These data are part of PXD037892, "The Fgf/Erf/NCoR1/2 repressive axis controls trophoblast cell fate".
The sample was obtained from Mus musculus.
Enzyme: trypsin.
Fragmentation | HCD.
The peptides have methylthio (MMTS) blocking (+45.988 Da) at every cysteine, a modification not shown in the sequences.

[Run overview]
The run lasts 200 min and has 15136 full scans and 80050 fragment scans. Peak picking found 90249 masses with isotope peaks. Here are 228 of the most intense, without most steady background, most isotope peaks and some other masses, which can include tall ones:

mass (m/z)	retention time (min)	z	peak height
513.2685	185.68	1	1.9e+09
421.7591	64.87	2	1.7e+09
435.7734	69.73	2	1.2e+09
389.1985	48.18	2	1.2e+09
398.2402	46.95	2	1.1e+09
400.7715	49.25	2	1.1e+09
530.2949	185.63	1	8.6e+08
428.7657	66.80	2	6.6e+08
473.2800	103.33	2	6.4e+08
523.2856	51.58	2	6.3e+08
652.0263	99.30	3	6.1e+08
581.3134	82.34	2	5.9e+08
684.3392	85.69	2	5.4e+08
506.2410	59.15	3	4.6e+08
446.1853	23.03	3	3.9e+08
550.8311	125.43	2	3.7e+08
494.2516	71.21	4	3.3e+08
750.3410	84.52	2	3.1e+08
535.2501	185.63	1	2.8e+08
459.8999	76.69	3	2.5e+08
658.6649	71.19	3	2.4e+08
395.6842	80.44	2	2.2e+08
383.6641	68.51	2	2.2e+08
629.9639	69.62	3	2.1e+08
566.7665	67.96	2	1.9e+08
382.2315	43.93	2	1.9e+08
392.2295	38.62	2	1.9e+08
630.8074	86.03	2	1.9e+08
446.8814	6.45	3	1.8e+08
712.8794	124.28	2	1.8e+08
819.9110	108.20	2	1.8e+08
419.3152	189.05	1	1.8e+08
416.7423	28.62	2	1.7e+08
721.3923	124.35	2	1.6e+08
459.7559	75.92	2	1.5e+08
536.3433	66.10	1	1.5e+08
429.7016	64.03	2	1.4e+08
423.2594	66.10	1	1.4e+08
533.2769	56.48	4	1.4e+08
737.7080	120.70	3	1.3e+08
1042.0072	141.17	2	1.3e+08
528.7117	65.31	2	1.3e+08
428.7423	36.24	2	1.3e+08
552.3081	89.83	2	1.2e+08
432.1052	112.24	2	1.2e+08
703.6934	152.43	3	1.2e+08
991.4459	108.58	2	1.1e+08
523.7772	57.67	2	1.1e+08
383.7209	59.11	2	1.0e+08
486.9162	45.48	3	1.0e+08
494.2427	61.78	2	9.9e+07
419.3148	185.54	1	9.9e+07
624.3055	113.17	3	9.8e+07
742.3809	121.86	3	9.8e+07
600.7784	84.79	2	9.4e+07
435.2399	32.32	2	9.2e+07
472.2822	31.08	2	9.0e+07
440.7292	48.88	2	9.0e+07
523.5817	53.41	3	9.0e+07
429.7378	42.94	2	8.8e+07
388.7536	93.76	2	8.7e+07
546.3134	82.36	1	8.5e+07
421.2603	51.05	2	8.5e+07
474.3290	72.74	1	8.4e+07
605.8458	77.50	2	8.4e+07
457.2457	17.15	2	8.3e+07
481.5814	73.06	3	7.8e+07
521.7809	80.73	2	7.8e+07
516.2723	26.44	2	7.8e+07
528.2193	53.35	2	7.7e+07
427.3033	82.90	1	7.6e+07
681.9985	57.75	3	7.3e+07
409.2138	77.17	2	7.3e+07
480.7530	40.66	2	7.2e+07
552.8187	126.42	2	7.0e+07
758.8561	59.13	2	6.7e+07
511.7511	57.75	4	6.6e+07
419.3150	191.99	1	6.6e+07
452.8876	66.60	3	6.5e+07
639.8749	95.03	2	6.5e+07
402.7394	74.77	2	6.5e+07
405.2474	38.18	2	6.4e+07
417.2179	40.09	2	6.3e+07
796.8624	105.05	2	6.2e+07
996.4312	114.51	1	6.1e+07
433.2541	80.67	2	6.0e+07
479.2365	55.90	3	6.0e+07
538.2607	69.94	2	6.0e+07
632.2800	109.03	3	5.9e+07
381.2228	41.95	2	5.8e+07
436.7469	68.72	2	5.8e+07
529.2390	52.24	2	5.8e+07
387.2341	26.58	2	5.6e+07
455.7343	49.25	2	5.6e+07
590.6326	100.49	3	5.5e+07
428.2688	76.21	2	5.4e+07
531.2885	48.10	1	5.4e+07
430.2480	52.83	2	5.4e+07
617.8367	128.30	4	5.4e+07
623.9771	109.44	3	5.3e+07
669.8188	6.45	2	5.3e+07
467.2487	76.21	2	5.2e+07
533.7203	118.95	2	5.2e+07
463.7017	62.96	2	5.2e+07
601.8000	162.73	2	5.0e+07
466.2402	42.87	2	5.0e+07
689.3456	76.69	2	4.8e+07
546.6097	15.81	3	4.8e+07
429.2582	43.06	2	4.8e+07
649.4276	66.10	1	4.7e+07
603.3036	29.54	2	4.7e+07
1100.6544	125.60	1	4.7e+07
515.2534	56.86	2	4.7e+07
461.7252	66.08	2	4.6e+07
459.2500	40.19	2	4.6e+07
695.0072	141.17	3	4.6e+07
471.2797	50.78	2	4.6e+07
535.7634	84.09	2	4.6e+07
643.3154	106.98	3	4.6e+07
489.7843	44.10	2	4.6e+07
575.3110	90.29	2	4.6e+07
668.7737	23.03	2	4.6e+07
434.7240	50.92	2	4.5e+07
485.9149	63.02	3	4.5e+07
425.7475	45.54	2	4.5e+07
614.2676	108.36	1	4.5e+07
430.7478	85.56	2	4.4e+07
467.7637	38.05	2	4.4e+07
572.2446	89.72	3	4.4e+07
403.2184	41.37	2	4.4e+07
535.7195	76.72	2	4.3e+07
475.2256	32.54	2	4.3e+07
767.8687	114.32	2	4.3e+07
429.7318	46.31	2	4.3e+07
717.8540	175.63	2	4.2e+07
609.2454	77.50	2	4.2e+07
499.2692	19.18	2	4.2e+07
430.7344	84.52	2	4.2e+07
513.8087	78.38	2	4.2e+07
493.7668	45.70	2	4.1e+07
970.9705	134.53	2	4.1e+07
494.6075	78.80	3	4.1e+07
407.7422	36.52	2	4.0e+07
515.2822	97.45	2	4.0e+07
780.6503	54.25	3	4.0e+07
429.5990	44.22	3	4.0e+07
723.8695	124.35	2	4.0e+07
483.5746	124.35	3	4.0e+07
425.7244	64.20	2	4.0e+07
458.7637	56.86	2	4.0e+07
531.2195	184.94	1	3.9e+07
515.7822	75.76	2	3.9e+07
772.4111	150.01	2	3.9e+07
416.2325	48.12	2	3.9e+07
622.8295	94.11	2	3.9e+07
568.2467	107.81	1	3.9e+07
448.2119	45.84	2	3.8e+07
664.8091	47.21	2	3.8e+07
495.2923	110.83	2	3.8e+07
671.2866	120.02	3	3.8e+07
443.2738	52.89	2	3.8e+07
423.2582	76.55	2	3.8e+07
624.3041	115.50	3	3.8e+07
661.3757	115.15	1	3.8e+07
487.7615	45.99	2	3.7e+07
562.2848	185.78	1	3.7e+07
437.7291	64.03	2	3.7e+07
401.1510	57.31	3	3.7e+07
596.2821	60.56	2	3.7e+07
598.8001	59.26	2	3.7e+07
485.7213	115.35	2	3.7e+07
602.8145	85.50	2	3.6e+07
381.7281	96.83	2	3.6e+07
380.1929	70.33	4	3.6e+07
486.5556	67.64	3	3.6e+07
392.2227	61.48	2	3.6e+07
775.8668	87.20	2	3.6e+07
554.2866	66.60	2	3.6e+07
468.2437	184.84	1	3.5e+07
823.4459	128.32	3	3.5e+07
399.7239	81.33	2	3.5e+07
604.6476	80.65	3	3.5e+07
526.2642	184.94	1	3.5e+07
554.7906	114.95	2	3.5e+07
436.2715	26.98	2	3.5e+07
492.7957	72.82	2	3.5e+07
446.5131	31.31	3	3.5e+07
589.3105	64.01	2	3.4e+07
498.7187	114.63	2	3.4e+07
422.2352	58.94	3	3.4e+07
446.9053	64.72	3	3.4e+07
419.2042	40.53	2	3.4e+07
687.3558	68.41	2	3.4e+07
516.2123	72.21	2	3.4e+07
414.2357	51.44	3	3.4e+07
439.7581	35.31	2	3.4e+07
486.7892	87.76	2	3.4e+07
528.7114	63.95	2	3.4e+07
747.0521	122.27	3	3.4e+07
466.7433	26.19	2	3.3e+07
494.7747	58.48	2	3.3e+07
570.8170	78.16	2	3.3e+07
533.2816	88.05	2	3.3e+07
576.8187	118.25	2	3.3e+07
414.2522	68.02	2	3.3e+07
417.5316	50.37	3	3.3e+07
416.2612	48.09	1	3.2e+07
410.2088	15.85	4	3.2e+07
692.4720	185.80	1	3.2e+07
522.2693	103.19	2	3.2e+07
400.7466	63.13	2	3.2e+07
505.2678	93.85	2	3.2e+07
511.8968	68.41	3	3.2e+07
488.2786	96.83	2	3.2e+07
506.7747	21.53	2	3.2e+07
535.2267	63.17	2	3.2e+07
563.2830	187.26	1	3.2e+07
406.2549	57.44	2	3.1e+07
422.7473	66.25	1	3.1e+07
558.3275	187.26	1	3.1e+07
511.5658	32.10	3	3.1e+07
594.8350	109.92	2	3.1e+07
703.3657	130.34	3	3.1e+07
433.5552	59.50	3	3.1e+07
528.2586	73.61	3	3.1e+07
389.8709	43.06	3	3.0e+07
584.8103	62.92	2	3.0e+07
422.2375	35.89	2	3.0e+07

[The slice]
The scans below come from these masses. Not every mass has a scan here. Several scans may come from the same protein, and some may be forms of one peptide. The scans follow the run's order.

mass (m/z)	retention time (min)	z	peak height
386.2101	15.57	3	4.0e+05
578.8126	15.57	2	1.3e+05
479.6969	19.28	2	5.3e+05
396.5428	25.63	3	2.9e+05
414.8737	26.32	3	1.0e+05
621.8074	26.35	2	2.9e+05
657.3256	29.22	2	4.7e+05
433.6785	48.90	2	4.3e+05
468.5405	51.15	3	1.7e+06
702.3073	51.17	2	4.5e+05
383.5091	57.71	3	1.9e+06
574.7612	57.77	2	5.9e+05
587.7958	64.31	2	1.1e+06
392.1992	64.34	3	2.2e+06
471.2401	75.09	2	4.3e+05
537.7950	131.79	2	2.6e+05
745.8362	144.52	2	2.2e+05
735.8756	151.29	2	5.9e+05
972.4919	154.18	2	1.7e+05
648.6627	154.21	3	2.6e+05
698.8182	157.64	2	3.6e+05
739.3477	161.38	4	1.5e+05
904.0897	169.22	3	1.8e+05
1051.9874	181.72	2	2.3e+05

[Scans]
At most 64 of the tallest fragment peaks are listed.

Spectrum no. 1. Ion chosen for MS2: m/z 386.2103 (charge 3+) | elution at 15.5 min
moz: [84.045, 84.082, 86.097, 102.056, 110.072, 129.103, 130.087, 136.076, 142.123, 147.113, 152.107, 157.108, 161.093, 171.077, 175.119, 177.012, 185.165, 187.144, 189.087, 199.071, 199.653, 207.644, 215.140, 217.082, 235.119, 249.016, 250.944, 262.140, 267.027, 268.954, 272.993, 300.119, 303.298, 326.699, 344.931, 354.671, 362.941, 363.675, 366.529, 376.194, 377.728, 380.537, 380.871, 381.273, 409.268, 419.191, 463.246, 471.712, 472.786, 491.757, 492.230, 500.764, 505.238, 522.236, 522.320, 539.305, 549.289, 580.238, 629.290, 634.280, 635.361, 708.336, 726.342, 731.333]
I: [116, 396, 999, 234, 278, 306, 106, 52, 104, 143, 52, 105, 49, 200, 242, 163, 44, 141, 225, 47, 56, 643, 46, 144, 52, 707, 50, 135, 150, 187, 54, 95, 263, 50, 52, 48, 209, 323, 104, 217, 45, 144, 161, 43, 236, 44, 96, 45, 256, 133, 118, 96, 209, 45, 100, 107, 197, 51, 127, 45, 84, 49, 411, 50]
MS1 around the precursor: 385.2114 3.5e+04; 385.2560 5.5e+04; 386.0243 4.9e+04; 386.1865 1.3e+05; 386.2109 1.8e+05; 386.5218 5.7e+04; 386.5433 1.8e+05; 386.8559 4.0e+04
Hits:
1) RRLPEESGGR - near certain, 99%
Protein: RNA-binding protein 15 (Rbm15, Q0VBL3)
Fragment ions: E-H2O immonium at 84.045, L/I immonium at 86.097, E immonium at 102.056, b2(2+) at 157.108, y1 at 175.119, b5(2+) at 326.699, y4 at 376.194, p-NH3(3+) at 380.537, p-NH3(3+) isotope at 380.871, b3-NH3 at 409.268, b8(2+) at 463.246, b9(2+) at 491.757, y9(2+) at 500.764, y5 at 505.238, y6 at 634.280, b5-NH3 at 635.361, y7 at 731.333

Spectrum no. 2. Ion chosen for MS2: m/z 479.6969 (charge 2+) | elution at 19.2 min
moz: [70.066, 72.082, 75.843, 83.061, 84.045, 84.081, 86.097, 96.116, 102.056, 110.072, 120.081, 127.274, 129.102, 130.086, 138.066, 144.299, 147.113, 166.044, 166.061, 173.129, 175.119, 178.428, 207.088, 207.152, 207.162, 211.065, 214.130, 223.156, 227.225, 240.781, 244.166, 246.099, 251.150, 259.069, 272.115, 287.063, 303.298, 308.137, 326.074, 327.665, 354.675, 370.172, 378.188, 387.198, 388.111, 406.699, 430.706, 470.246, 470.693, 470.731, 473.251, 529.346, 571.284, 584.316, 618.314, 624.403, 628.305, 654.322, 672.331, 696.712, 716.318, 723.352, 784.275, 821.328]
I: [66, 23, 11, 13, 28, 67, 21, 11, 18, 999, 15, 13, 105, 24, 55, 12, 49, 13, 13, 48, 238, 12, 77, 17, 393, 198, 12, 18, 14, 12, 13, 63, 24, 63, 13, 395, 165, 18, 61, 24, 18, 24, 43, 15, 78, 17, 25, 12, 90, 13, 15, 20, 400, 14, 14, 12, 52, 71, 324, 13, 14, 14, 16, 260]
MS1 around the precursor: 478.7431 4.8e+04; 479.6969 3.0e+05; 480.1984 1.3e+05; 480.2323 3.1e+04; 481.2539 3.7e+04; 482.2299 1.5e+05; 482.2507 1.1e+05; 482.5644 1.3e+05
Hits:
1) HCTPSPDR - near certain, 98%
Protein: RNA-binding protein 15 (Rbm15, Q0VBL3)
Fragment ions: P immonium at 70.066, H immonium at 110.072, y1 at 175.119, a2 at 259.069, b2 at 287.063, y6-H2O(2+) at 327.665, y3-NH3 at 370.172, y3 at 387.198, b3 at 388.111, p-H2O(2+) at 470.693, y5 at 571.284, y6-H2O at 654.322, y6 at 672.331, b7 at 784.275, y7 at 821.328

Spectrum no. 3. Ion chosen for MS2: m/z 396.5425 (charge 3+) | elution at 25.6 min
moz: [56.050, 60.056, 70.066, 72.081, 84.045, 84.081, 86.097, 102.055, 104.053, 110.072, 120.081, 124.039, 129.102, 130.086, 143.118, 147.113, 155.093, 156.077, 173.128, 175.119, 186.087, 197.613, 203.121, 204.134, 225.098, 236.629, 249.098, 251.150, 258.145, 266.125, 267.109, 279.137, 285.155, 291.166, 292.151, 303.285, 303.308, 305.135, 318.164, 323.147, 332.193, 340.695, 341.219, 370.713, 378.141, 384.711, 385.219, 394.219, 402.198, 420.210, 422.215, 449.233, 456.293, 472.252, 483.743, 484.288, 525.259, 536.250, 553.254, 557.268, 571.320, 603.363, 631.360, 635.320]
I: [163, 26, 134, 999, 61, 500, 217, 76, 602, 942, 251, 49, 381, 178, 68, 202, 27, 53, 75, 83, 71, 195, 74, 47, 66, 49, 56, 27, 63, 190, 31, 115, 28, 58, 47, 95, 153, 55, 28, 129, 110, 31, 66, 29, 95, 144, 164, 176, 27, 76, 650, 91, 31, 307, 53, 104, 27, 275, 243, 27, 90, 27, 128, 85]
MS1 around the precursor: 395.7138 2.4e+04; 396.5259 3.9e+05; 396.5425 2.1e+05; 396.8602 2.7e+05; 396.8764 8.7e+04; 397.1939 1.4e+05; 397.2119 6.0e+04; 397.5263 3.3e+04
Hits:
1) RVEVFHESGK - near certain, 99%
Protein: WD repeat-containing protein 76 (Wdr76, A6PWY4)
Fragment ions: V immonium at 72.081, E-H2O immonium at 84.045, K-NH3 immonium at 84.081, E immonium at 102.055, H immonium at 110.072, b2-NH3(2+) at 120.081, y1-H2O at 129.102, y1-NH3 at 130.086, y1 at 147.113, y2 at 204.134, y5(2+) at 279.137, y3 at 291.166, b6(2+) at 384.711, b3 at 385.219, y4-H2O at 402.198, y4 at 420.210, b7(2+) at 449.233, a4 at 456.293, b8-H2O(2+) at 483.743, b4 at 484.288, y5 at 557.268, a5 at 603.363, b5 at 631.360

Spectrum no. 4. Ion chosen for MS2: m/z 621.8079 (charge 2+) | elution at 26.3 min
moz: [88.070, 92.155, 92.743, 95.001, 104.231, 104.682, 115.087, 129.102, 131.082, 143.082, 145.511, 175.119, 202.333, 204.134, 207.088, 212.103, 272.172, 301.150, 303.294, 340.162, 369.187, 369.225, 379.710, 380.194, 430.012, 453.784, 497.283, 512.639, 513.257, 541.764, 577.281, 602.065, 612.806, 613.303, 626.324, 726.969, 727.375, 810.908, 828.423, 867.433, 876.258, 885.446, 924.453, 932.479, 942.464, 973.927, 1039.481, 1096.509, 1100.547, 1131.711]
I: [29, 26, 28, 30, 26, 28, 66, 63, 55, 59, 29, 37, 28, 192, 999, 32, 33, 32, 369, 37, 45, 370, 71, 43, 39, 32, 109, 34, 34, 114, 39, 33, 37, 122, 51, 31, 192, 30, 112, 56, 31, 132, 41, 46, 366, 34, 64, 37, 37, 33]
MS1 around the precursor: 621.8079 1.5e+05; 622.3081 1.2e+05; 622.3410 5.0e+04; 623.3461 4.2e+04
Hits:
1) AAGTGGTTEQPPR - near certain, 99%
Protein: U4/U6.U5 tri-snRNP-associated protein 1 (Sart1, Q9Z315)
Fragment ions: a2 at 115.087, b2 at 143.082, y1 at 175.119, y2 at 272.172, b4 at 301.150, b5-H2O at 340.162, y3 at 369.225, y4 at 497.283, y10-H2O(2+) at 513.257, y11-H2O(2+) at 541.764, y12-H2O(2+) at 577.281, p-H2O(2+) at 612.806, y5 at 626.324, y6 at 727.375, y7 at 828.423, y8-H2O at 867.433, y8 at 885.446, y9-H2O at 924.453, y9 at 942.464

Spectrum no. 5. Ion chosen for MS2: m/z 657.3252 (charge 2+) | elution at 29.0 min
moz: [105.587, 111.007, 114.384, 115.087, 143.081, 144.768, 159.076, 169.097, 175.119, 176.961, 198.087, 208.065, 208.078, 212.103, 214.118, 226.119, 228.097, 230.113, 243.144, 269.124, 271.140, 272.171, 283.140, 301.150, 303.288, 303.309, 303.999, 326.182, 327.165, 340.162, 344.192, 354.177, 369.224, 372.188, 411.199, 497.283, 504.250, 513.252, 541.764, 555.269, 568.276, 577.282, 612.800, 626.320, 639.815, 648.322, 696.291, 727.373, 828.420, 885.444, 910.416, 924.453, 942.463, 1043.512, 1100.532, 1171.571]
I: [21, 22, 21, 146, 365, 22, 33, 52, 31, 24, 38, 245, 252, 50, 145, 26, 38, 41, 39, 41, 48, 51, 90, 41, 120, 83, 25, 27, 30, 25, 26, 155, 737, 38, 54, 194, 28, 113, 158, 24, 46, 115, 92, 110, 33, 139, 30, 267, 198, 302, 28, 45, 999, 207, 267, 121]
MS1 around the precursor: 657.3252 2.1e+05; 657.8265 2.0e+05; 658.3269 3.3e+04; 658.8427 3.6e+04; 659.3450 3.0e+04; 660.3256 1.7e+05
Relative to scan 4, this peptide measures about 71.03 Da heavier. The peaks in common include scan 4's y2, y3, y4, y5, y6, y7, y8 and y9. Shifted by that mass: that scan's b4 to 372.188 (b5 here).
Hits:
1) AAAGTGGTTEQPPR - near certain, 99%
Protein: U4/U6.U5 tri-snRNP-associated protein 1 (Sart1, Q9Z315)
Fragment ions: a2 at 115.087, b2 at 143.081, int GT at 159.076, y1 at 175.119, int AGT-H2O at 212.103, b3 at 214.118, int QP at 226.119, int AGT at 230.113, a4 at 243.144, b4 at 271.140, y2 at 272.171, int AAGT at 301.150, a5 at 344.192, b5-H2O at 354.177, y3 at 369.224, b5 at 372.188, b6-H2O at 411.199, y4 at 497.283, y10-H2O(2+) at 513.252, y11-H2O(2+) at 541.764, y12-H2O(2+) at 577.282, y13-H2O(2+) at 612.800, y5 at 626.320, p-H2O(2+) at 648.322, y6 at 727.373, y7 at 828.420, y8 at 885.444, y9-H2O at 924.453, y9 at 942.463, y10 at 1043.512, y11 at 1100.532, y12 at 1171.571

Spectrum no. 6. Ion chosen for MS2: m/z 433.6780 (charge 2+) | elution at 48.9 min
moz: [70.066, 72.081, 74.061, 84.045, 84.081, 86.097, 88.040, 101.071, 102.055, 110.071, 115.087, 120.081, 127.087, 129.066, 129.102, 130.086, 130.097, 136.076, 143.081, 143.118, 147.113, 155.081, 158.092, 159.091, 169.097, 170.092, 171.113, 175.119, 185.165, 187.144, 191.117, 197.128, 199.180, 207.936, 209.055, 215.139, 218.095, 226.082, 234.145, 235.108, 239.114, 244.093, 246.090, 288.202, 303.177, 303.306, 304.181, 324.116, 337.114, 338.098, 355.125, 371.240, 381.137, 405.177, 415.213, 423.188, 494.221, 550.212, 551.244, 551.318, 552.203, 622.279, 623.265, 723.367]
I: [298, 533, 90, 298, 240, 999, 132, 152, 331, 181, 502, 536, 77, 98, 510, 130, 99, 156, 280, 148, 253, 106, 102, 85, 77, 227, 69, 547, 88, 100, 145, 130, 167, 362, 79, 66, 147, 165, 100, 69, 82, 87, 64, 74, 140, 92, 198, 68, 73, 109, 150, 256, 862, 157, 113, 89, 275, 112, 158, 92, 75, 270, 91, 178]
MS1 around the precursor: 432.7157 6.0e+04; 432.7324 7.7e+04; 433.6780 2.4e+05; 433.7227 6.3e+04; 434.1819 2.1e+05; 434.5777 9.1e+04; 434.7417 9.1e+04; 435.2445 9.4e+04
Hits:
1) ENEIGCR - near certain, 98%
Protein: WD repeat-containing protein 76 (Wdr76, A6PWY4)
Fragment ions: E-H2O immonium at 84.045, L/I immonium at 86.097, a1 at 102.055, y1-NH3 at 158.092, y1 at 175.119, b2-H2O at 226.082, b2 at 244.093, y2 at 324.116, b3-H2O at 355.125, y3 at 381.137, y4 at 494.221, y5 at 623.265

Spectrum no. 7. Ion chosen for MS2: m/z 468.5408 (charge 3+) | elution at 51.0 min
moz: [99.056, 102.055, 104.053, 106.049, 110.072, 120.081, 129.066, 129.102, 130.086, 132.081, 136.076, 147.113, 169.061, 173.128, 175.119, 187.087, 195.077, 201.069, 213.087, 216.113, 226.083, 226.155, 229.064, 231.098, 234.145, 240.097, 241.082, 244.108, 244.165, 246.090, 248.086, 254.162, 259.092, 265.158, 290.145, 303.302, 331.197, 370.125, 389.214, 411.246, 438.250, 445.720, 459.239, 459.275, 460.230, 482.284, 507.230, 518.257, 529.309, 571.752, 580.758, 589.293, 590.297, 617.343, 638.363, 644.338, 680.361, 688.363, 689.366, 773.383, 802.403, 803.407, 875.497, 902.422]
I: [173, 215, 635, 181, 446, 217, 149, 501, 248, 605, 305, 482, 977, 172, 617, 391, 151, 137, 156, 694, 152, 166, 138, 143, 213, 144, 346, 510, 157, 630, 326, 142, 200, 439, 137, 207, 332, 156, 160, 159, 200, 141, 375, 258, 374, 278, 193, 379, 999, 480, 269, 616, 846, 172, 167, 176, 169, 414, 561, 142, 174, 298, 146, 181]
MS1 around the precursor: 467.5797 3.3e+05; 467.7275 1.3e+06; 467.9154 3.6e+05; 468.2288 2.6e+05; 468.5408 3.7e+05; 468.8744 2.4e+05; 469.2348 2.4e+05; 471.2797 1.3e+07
Hits:
1) GWEEEEDPERK - near certain, 99%
Protein: U4/U6.U5 tri-snRNP-associated protein 1 (Sart1, Q9Z315)
Fragment ions: E immonium at 102.055, y1-H2O at 129.102, y1-NH3 at 130.086, y1 at 147.113, a2 at 216.113, b2 at 244.108, y4(2+) at 265.158, y8-H2O(2+) at 507.230, y4 at 529.309, y9-H2O(2+) at 571.752, y9(2+) at 580.758, y5 at 644.338, y6 at 773.383, y7 at 902.422

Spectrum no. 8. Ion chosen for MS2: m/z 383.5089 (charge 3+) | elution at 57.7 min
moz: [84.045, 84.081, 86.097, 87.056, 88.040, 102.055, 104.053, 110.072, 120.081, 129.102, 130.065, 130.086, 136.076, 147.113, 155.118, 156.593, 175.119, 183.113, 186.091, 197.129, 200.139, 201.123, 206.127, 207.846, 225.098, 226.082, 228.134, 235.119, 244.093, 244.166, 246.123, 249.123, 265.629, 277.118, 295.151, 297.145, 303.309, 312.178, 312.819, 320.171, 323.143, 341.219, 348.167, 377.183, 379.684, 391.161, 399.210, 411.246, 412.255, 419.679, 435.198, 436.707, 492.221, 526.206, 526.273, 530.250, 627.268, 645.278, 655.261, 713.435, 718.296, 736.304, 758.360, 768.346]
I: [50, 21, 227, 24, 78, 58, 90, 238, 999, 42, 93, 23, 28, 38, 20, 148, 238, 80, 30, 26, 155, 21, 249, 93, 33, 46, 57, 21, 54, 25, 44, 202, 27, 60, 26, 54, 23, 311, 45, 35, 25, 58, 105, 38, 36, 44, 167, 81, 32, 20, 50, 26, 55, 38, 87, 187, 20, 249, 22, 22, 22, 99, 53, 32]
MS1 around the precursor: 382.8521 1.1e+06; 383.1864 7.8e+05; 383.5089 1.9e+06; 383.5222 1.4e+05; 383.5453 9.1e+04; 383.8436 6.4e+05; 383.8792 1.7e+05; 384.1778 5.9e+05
Hits:
1) FENLDMSHR - near certain, 99%
Protein: RNA-binding protein 15 (Rbm15, Q0VBL3)
Fragment ions: E-H2O immonium at 84.045, L/I immonium at 86.097, N immonium at 87.056, D immonium at 88.040, E immonium at 102.055, M immonium at 104.053, H immonium at 110.072, F immonium at 120.081, y2(2+) at 156.593, y1 at 175.119, int NL-CO at 200.139, int SH at 225.098, int EN-H2O at 226.082, int NL at 228.134, int EN at 244.093, a2 at 249.123, y4(2+) at 265.629, b2 at 277.118, y2-NH3 at 295.151, y2 at 312.178, y5(2+) at 323.143, y6(2+) at 379.684, b3 at 391.161, y3 at 399.210, y7(2+) at 436.707, y8-H2O(2+) at 492.221, y4 at 530.250, y5-H2O at 627.268, y5 at 645.278, y6 at 758.360

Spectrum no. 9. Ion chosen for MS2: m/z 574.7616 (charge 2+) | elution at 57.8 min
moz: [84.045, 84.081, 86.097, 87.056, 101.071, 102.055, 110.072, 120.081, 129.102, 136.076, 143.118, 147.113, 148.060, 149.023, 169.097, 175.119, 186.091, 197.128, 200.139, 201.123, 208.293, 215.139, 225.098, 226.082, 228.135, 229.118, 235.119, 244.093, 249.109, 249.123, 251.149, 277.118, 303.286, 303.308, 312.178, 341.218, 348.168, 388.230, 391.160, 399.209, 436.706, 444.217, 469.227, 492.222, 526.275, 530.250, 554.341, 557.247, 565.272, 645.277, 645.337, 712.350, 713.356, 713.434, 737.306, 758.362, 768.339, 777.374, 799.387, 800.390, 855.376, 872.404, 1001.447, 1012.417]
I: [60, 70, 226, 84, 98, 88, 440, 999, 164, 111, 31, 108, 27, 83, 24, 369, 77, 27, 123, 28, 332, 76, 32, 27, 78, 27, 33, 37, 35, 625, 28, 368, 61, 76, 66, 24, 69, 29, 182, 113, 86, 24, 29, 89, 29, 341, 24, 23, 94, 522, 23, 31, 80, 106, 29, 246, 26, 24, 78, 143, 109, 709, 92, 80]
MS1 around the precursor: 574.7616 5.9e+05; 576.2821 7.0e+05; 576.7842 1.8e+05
The same neutral mass as scan 8, at another charge and at about the same time. Recurring here: that scan's b3, y1, y2, y3, y4, y5, y6 and y7(2+).
Hits:
1) FENLDMSHR - near certain, 99%
Protein: RNA-binding protein 15 (Rbm15, Q0VBL3)
Fragment ions: E-H2O immonium at 84.045, L/I immonium at 86.097, N immonium at 87.056, E immonium at 102.055, H immonium at 110.072, F immonium at 120.081, y1 at 175.119, int NL-CO at 200.139, int LD-CO at 201.123, int SH at 225.098, int EN-H2O at 226.082, int NL at 228.135, int LD at 229.118, int EN at 244.093, a2 at 249.123, b2 at 277.118, y2 at 312.178, b3 at 391.160, y3 at 399.209, y7(2+) at 436.706, y8-H2O(2+) at 492.222, y4 at 530.250, y5 at 645.277, y6 at 758.362, y7-NH3 at 855.376, y7 at 872.404, y8 at 1001.447

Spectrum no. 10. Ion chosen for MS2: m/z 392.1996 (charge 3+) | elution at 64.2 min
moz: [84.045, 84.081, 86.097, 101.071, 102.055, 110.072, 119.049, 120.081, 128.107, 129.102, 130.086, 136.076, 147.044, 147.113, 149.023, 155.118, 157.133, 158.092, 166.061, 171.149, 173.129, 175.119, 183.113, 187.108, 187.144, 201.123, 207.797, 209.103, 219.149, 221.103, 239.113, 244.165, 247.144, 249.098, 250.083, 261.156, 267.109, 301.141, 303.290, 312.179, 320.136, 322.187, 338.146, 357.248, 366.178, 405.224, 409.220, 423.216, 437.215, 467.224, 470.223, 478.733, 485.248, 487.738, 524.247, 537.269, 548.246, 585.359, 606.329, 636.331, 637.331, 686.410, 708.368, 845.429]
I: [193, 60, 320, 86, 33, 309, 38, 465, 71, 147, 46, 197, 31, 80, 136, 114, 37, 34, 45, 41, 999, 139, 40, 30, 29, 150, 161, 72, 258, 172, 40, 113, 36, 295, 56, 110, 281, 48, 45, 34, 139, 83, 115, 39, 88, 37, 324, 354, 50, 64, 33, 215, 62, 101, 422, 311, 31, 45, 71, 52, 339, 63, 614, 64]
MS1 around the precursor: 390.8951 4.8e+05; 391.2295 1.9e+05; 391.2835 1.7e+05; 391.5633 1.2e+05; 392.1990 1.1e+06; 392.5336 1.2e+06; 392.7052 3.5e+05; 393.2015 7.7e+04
Hits:
1) TVEHAIDSFR - near certain, 99%
Protein: U4/U6.U5 tri-snRNP-associated protein 1 (Sart1, Q9Z315)
Fragment ions: E-H2O immonium at 84.045, L/I immonium at 86.097, E immonium at 102.055, H immonium at 110.072, F immonium at 120.081, y1-NH3 at 158.092, a2 at 173.129, y1 at 175.119, b2-H2O at 183.113, b2 at 201.123, int HA at 209.103, int EH-CO at 239.113, int EH-H2O at 249.098, int EH at 267.109, int EHA-H2O at 320.136, y2 at 322.187, int EHA at 338.146, int VEH at 366.178, y3 at 409.220, y7(2+) at 423.216, int VEHA at 437.215, b4 at 467.224, y8-H2O(2+) at 478.733, y8(2+) at 487.738, y4 at 524.247, y9(2+) at 537.269, y5 at 637.331, y6 at 708.368, y7 at 845.429

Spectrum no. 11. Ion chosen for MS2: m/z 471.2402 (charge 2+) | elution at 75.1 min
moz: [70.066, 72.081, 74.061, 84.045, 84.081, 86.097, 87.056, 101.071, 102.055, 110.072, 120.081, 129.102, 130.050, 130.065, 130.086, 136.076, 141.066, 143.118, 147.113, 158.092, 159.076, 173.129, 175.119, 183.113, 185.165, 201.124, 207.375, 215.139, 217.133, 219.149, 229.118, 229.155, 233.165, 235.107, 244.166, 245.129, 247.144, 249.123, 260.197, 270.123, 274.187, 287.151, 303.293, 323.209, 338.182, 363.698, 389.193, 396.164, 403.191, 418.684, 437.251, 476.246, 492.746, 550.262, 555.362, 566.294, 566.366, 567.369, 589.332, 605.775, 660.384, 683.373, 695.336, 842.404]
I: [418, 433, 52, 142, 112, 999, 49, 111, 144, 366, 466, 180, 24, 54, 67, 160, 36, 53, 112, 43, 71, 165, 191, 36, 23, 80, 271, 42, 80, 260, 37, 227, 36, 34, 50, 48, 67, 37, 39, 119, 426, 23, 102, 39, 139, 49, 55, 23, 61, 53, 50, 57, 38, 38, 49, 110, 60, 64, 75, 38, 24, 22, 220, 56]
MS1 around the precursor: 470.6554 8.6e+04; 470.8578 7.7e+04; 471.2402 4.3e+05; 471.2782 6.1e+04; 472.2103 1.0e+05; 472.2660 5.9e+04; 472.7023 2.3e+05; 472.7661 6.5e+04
Hits:
1) VFEEVYR - very likely, 90%
Protein: WD repeat-containing protein 76 (Wdr76, A6PWY4)
Fragment ions: V immonium at 72.081, E-H2O immonium at 84.045, E immonium at 102.055, F immonium at 120.081, Y immonium at 136.076, y1-NH3 at 158.092, y1 at 175.119, a2 at 219.149, b2 at 247.144, y2 at 338.182, y3 at 437.251, y4 at 566.294, y5 at 695.336, y6 at 842.404

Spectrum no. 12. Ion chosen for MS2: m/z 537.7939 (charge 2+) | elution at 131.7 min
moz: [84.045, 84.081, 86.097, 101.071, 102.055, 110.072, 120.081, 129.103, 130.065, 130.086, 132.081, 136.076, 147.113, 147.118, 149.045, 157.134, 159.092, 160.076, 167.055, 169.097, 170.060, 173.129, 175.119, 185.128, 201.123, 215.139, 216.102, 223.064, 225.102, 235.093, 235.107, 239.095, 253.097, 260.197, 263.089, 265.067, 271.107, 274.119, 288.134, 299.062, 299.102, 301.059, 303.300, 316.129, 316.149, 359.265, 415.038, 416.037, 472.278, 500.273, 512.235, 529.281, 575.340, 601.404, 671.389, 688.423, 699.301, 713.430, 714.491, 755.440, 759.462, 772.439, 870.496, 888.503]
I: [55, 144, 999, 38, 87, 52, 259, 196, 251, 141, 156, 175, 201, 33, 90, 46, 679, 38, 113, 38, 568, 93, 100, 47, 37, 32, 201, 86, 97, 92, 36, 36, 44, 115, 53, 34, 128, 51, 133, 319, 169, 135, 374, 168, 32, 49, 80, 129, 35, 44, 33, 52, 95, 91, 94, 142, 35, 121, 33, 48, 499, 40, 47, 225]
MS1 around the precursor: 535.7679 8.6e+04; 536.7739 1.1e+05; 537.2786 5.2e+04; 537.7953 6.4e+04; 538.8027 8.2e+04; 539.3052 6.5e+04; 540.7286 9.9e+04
Hits:
1) WEALTDVLK - near certain, 99%
Protein: DNA repair endonuclease XPF (Ercc4, Q9QZD4)
Fragment ions: E-H2O immonium at 84.045, K-NH3 immonium at 84.081, L/I immonium at 86.097, E immonium at 102.055, y1-H2O at 129.103, y1-NH3 at 130.086, y1 at 147.113, int AL-CO at 157.134, W immonium at 159.092, int AL at 185.128, int LT at 215.139, y2 at 260.197, a2 at 288.134, b2 at 316.129, int TDV at 316.149, y3 at 359.265, p-NH3(2+) at 529.281, y5 at 575.340, y6 at 688.423, y7 at 759.462, y8-H2O at 870.496, y8 at 888.503

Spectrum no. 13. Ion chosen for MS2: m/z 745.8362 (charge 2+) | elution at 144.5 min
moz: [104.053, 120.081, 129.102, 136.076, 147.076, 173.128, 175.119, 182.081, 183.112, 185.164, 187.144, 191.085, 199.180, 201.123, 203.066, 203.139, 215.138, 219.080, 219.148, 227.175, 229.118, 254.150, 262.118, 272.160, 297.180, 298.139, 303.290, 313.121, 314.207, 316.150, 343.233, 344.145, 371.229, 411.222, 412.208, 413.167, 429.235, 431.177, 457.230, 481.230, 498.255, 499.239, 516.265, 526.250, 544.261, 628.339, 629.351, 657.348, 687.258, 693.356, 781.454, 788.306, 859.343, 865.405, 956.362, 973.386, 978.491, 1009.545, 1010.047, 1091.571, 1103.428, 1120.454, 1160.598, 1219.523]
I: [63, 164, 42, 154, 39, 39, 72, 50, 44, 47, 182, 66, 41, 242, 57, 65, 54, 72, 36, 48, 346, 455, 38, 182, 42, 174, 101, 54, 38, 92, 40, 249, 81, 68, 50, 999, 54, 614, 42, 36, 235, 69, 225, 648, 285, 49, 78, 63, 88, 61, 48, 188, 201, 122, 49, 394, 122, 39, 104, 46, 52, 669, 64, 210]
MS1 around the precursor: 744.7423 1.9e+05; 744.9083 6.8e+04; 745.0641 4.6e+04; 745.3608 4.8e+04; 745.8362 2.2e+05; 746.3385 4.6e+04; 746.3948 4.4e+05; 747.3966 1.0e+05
Hits:
1) GTIVFNATSEFCR - very likely, 90%
Protein: U4/U6.U5 tri-snRNP-associated protein 1 (Sart1, Q9Z315)
Fragment ions: F immonium at 120.081, y1 at 175.119, b3-H2O at 254.150, b3 at 272.160, int TIV at 314.207, a4 at 343.233, b4 at 371.229, y5 at 687.258, y6 at 788.306, y7 at 859.343, y8-NH3 at 956.362, y8 at 973.386, y9-NH3 at 1103.428, y9 at 1120.454, y10 at 1219.523

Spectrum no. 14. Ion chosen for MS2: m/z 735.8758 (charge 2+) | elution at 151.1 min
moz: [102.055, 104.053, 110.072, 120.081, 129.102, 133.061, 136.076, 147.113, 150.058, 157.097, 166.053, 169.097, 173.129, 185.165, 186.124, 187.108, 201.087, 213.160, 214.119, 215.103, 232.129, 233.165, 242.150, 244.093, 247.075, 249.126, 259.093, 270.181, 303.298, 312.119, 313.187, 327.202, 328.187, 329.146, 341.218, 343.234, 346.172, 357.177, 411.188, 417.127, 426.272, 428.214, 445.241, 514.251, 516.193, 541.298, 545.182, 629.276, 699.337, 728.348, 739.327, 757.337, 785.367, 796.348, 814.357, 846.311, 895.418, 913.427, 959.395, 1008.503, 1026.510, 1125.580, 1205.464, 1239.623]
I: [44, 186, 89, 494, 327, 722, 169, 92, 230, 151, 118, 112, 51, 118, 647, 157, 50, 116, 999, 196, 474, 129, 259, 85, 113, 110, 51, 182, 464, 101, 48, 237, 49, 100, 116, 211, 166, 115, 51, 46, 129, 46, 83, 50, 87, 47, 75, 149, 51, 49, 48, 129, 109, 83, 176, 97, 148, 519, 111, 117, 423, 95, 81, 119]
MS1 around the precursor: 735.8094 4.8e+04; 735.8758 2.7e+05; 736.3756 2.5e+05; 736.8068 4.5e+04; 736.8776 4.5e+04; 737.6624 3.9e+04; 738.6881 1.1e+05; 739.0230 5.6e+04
Hits:
1) GVLQDGEDVLVNVN - near certain, 99%
Protein: U4/U6.U5 tri-snRNP-associated protein 1 (Sart1, Q9Z315)
Fragment ions: E immonium at 102.055, a2 at 129.102, y1 at 133.061, b2 at 157.097, y2-H2O at 214.119, y2-NH3 at 215.103, y2 at 232.129, b3 at 270.181, int VNV at 313.187, int LVN at 327.202, int DVL at 328.187, y3-NH3 at 329.146, int VLQ at 341.218, y3 at 346.172, int LQD at 357.177, int DGED at 417.127, int VLVN at 426.272, y4-NH3 at 428.214, y4 at 445.241, y5-NH3 at 541.298, b7 at 699.337, b8-H2O at 796.348, b8 at 814.357, b9-H2O at 895.418, b9 at 913.427, b10-H2O at 1008.503, b10 at 1026.510, b11 at 1125.580, b12 at 1239.623

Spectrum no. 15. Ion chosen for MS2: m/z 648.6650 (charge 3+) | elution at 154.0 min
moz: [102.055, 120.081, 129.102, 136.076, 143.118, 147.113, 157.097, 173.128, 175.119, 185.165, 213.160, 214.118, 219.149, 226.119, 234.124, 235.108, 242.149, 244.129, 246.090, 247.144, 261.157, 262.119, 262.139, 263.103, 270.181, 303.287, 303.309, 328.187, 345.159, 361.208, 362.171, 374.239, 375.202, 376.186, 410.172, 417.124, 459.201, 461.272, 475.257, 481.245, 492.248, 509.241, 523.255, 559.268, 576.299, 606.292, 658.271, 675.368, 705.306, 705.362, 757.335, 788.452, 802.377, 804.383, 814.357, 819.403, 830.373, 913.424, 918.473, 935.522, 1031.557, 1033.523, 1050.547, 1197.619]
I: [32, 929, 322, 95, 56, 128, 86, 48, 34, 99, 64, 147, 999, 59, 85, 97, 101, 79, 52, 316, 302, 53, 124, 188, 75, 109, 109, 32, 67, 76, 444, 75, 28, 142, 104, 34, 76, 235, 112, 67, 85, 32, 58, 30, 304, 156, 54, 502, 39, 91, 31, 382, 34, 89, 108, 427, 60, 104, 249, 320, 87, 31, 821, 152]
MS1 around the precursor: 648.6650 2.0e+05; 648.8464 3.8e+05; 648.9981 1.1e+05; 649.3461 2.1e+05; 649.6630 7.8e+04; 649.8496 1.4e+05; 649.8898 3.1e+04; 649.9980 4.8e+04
Against scan 14, this peptide measures about 473.24 Da heavier. Recurring here: scan 14's b2, b3, b8 and b9. Moved by the same mass: that scan's y1 to 606.292 (y5 here), y2 to 705.362 (y6 here), y3 to 819.403 (y7 here), y4 to 918.473 (y8 here).
Hits:
1) GVLQDGEDVLVNVNMVDK - near certain, 99%
Protein: U4/U6.U5 tri-snRNP-associated protein 1 (Sart1, Q9Z315)
Fragment ions: E immonium at 102.055, a2 at 129.102, y1 at 147.113, b2 at 157.097, y2-H2O at 244.129, y2 at 262.139, b3 at 270.181, int DVL at 328.187, int VNM at 345.159, y3 at 361.208, int DGED at 417.124, int NVNM at 459.201, y4 at 492.248, y5 at 606.292, y6 at 705.362, y7-NH3 at 802.377, b8 at 814.357, y7 at 819.403, b9 at 913.424, y8 at 918.473, y9 at 1031.557

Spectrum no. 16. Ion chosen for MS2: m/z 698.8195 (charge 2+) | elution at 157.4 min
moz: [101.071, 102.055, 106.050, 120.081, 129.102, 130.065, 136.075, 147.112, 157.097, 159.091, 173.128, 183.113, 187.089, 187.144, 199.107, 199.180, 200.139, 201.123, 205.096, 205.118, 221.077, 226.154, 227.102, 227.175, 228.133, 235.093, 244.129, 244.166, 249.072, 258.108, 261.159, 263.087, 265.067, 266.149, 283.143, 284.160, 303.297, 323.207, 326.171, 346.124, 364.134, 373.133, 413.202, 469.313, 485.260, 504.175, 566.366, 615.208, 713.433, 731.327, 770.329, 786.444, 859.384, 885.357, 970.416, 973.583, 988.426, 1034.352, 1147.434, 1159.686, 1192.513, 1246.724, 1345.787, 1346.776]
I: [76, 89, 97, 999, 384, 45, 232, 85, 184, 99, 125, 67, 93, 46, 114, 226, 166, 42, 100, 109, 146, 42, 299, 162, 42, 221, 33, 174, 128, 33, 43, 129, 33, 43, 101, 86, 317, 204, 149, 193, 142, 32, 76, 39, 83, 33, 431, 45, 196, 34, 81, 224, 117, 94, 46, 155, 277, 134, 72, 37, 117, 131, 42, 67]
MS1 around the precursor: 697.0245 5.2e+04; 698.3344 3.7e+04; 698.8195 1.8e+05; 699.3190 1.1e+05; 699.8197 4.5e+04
Hits:
1) LLEEMDQEFGVS - near certain, 99%
Protein: U4/U6.U5 tri-snRNP-associated protein 1 (Sart1, Q9Z315)
Fragment ions: Q immonium at 101.071, E immonium at 102.055, y1 at 106.050, F immonium at 120.081, a2 at 199.180, y2 at 205.118, b2 at 227.175, y3-H2O at 244.129, int DQE at 373.133, b4 at 485.260, int EMDQ at 504.175, b6 at 731.327, b7 at 859.384, b8-H2O at 970.416, b8 at 988.426, b10 at 1192.513

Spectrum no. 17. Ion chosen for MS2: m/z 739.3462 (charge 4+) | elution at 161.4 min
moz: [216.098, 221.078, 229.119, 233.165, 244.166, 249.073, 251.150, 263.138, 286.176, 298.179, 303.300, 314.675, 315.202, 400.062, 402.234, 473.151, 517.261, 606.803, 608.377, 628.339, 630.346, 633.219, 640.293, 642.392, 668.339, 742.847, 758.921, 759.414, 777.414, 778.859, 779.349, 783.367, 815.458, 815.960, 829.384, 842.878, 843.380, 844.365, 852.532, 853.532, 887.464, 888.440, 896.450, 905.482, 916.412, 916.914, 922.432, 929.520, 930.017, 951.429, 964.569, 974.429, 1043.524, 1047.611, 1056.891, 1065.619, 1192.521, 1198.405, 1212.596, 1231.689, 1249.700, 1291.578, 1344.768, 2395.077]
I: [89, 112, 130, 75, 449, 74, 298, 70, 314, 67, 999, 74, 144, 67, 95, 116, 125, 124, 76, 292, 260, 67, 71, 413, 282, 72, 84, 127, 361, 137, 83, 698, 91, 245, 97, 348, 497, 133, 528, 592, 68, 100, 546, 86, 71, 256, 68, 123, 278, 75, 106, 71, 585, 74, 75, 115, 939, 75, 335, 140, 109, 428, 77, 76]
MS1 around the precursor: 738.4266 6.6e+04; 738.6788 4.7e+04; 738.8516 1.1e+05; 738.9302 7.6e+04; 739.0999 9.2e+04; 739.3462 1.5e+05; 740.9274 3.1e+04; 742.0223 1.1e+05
Hits:
1) DKENTGVLHAFPPCEFSQQFLDSPAK picked at isotope +3 - toss-up, 45%
2) DKENTGVLHAFPPCEFSQ(deam)QFLDSPAK picked at isotope +2 - toss-up, 40%
Either deamidation, or the instrument picked a heavier isotope.
Protein: RNA-binding protein 15 (Rbm15, Q0VBL3)
Fragment ions, assuming the first: y3-NH3 at 298.179, y3 at 315.202, y4 at 402.234, y5 at 517.261, b11(2+) at 606.803, y6 at 630.346, b17(3+) at 640.293, y7 at 777.414, b15(2+) at 842.878, b15(2+) isotope at 843.380, y8-H2O at 887.464, y8-NH3 at 888.440, y8 at 905.482, b16(2+) at 916.412, b16(2+) isotope at 916.914, b11 at 1212.596

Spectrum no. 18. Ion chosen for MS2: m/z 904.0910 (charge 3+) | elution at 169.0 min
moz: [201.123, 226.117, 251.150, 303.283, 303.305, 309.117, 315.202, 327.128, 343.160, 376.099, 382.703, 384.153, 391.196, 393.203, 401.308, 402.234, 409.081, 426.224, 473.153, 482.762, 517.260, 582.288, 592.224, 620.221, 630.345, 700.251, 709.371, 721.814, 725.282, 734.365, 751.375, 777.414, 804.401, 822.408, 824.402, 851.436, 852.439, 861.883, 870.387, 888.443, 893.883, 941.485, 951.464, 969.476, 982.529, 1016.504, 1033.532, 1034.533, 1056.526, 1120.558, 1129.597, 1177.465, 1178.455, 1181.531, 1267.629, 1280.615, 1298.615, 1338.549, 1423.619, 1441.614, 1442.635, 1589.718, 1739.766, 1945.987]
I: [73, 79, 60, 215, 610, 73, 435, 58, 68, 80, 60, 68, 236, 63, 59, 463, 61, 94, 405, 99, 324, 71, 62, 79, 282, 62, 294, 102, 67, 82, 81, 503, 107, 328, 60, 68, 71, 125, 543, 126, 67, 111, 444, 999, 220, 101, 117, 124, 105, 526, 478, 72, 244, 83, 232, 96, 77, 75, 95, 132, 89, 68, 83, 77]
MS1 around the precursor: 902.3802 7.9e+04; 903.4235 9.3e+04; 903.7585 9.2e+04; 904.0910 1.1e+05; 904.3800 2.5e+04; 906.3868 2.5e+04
Hits:
1) ENTGVLHAFPPCEFSQQFLDSPAK picked at isotope +2 - near certain, 99%
Protein: RNA-binding protein 15 (Rbm15, Q0VBL3)
Fragment ions: y2-NH3 at 201.123, int LH at 251.150, y3 at 315.202, b3-H2O at 327.128, int PCE at 376.099, b4-H2O at 384.153, y4 at 402.234, int PPCE at 473.153, y5 at 517.260, b11(2+) at 582.288, int PPCEF at 620.221, y6 at 630.345, b7 at 751.375, y7 at 777.414, b8-H2O at 804.401, b8 at 822.408, y15-NH3(2+) at 861.883, y15(2+) at 870.387, y8-NH3 at 888.443, b16-NH3(2+) at 893.883, a9 at 941.485, b9-H2O at 951.464, b9 at 969.476, y9-NH3 at 1016.504, y9 at 1033.532, y9 isotope at 1034.533, y10 at 1120.558, y11 at 1267.629, b13-H2O at 1423.619, b13 at 1441.614, y15 at 1739.766

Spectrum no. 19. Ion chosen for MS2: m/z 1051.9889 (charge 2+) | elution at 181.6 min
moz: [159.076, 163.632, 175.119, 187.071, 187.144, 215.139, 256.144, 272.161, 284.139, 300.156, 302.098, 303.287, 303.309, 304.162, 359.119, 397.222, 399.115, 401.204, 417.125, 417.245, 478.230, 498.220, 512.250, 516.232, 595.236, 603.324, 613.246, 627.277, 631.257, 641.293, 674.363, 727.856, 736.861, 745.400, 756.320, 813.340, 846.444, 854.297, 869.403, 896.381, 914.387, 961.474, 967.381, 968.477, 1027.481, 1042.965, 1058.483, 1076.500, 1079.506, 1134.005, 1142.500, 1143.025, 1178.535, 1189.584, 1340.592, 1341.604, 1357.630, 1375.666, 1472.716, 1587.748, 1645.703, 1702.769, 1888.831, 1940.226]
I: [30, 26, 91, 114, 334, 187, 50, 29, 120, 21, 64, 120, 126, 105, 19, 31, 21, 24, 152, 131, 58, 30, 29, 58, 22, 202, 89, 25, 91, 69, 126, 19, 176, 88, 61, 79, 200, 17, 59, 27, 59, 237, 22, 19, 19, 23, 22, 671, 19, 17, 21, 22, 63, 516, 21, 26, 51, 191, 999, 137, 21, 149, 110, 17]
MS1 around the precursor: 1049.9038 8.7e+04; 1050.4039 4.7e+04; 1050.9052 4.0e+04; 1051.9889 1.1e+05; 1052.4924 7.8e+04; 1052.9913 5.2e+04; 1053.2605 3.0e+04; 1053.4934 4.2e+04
Hits:
1) TLGEDDPWLDDTAAWIER - near certain, 99%
Protein: U4/U6.U5 tri-snRNP-associated protein 1 (Sart1, Q9Z315)
Fragment ions: int GE-CO at 159.076, y1 at 175.119, int GE at 187.071, a2 at 187.144, b2 at 215.139, int PW-CO at 256.144, b3 at 272.161, int PW at 284.139, int LGE at 300.156, int GED at 302.098, y2 at 304.162, int PWL at 397.222, b4 at 401.204, int GEDD at 417.125, y3 at 417.245, b5-H2O at 498.220, int DPWL at 512.250, b5 at 516.232, y4 at 603.324, b6-H2O at 613.246, int PWLDD at 627.277, b6 at 631.257, y5 at 674.363, y12-H2O(2+) at 727.856, y12(2+) at 736.861, y6 at 745.400, y7 at 846.444, b8-H2O at 896.381, b8 at 914.387, y8 at 961.474, b9 at 1027.481, y9-H2O at 1058.483, y9 at 1076.500, b10 at 1142.500, y10 at 1189.584, y11 at 1375.666, y12 at 1472.716, y13 at 1587.748, y14 at 1702.769, y16 at 1888.831

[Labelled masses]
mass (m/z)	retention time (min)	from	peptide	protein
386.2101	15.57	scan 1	RRLPEESGGR	Rbm15
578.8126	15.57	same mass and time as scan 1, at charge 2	RRLPEESGGR	Rbm15
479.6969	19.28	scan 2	HCTPSPDR	Rbm15
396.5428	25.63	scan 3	RVEVFHESGK	Wdr76
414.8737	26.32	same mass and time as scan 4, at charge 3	AAGTGGTTEQPPR	Sart1
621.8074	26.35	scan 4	AAGTGGTTEQPPR	Sart1
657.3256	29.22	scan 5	AAAGTGGTTEQPPR	Sart1
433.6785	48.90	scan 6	ENEIGCR	Wdr76
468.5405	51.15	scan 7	GWEEEEDPERK	Sart1
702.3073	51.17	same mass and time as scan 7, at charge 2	GWEEEEDPERK	Sart1
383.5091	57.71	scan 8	FENLDMSHR	Rbm15
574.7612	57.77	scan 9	FENLDMSHR	Rbm15
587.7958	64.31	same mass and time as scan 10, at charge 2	TVEHAIDSFR	Sart1
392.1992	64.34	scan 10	TVEHAIDSFR	Sart1
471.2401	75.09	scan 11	VFEEVYR	Wdr76
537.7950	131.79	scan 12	WEALTDVLK	Ercc4
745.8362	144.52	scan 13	GTIVFNATSEFCR	Sart1
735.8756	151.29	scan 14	GVLQDGEDVLVNVN	Sart1
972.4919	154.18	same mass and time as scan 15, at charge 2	GVLQDGEDVLVNVNMVDK	Sart1
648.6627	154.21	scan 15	GVLQDGEDVLVNVNMVDK	Sart1
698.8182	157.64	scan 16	LLEEMDQEFGVS	Sart1
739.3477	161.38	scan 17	DKENTGVLHAFPPCEFSQQFLDSPAK picked at isotope +3 (uncertain)	Rbm15
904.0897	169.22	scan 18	ENTGVLHAFPPCEFSQQFLDSPAK picked at isotope +2	Rbm15
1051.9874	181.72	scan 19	TLGEDDPWLDDTAAWIER	Sart1

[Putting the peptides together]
- Scans 1, 2, 8, 9, 17 and 18: 5 peptides of RNA-binding protein 15 (Rbm15, Q0VBL3). These scans cover residues 420-428, 641-650, 666-673 and 914-939 of its 962 residues.
- Scans 3, 6 and 11: 3 peptides of WD repeat-containing protein 76 (Wdr76, A6PWY4). These scans cover residues 207-213, 392-398 and 570-579 of its 622 residues.
- Scans 4, 5, 7, 10, 13, 14, 15, 16 and 19: 9 peptides of U4/U6.U5 tri-snRNP-associated protein 1 (Sart1, Q9Z315). These scans cover residues 18-31, 189-206, 223-234, 258-267, 280-297 and 544-567 of its 806 residues.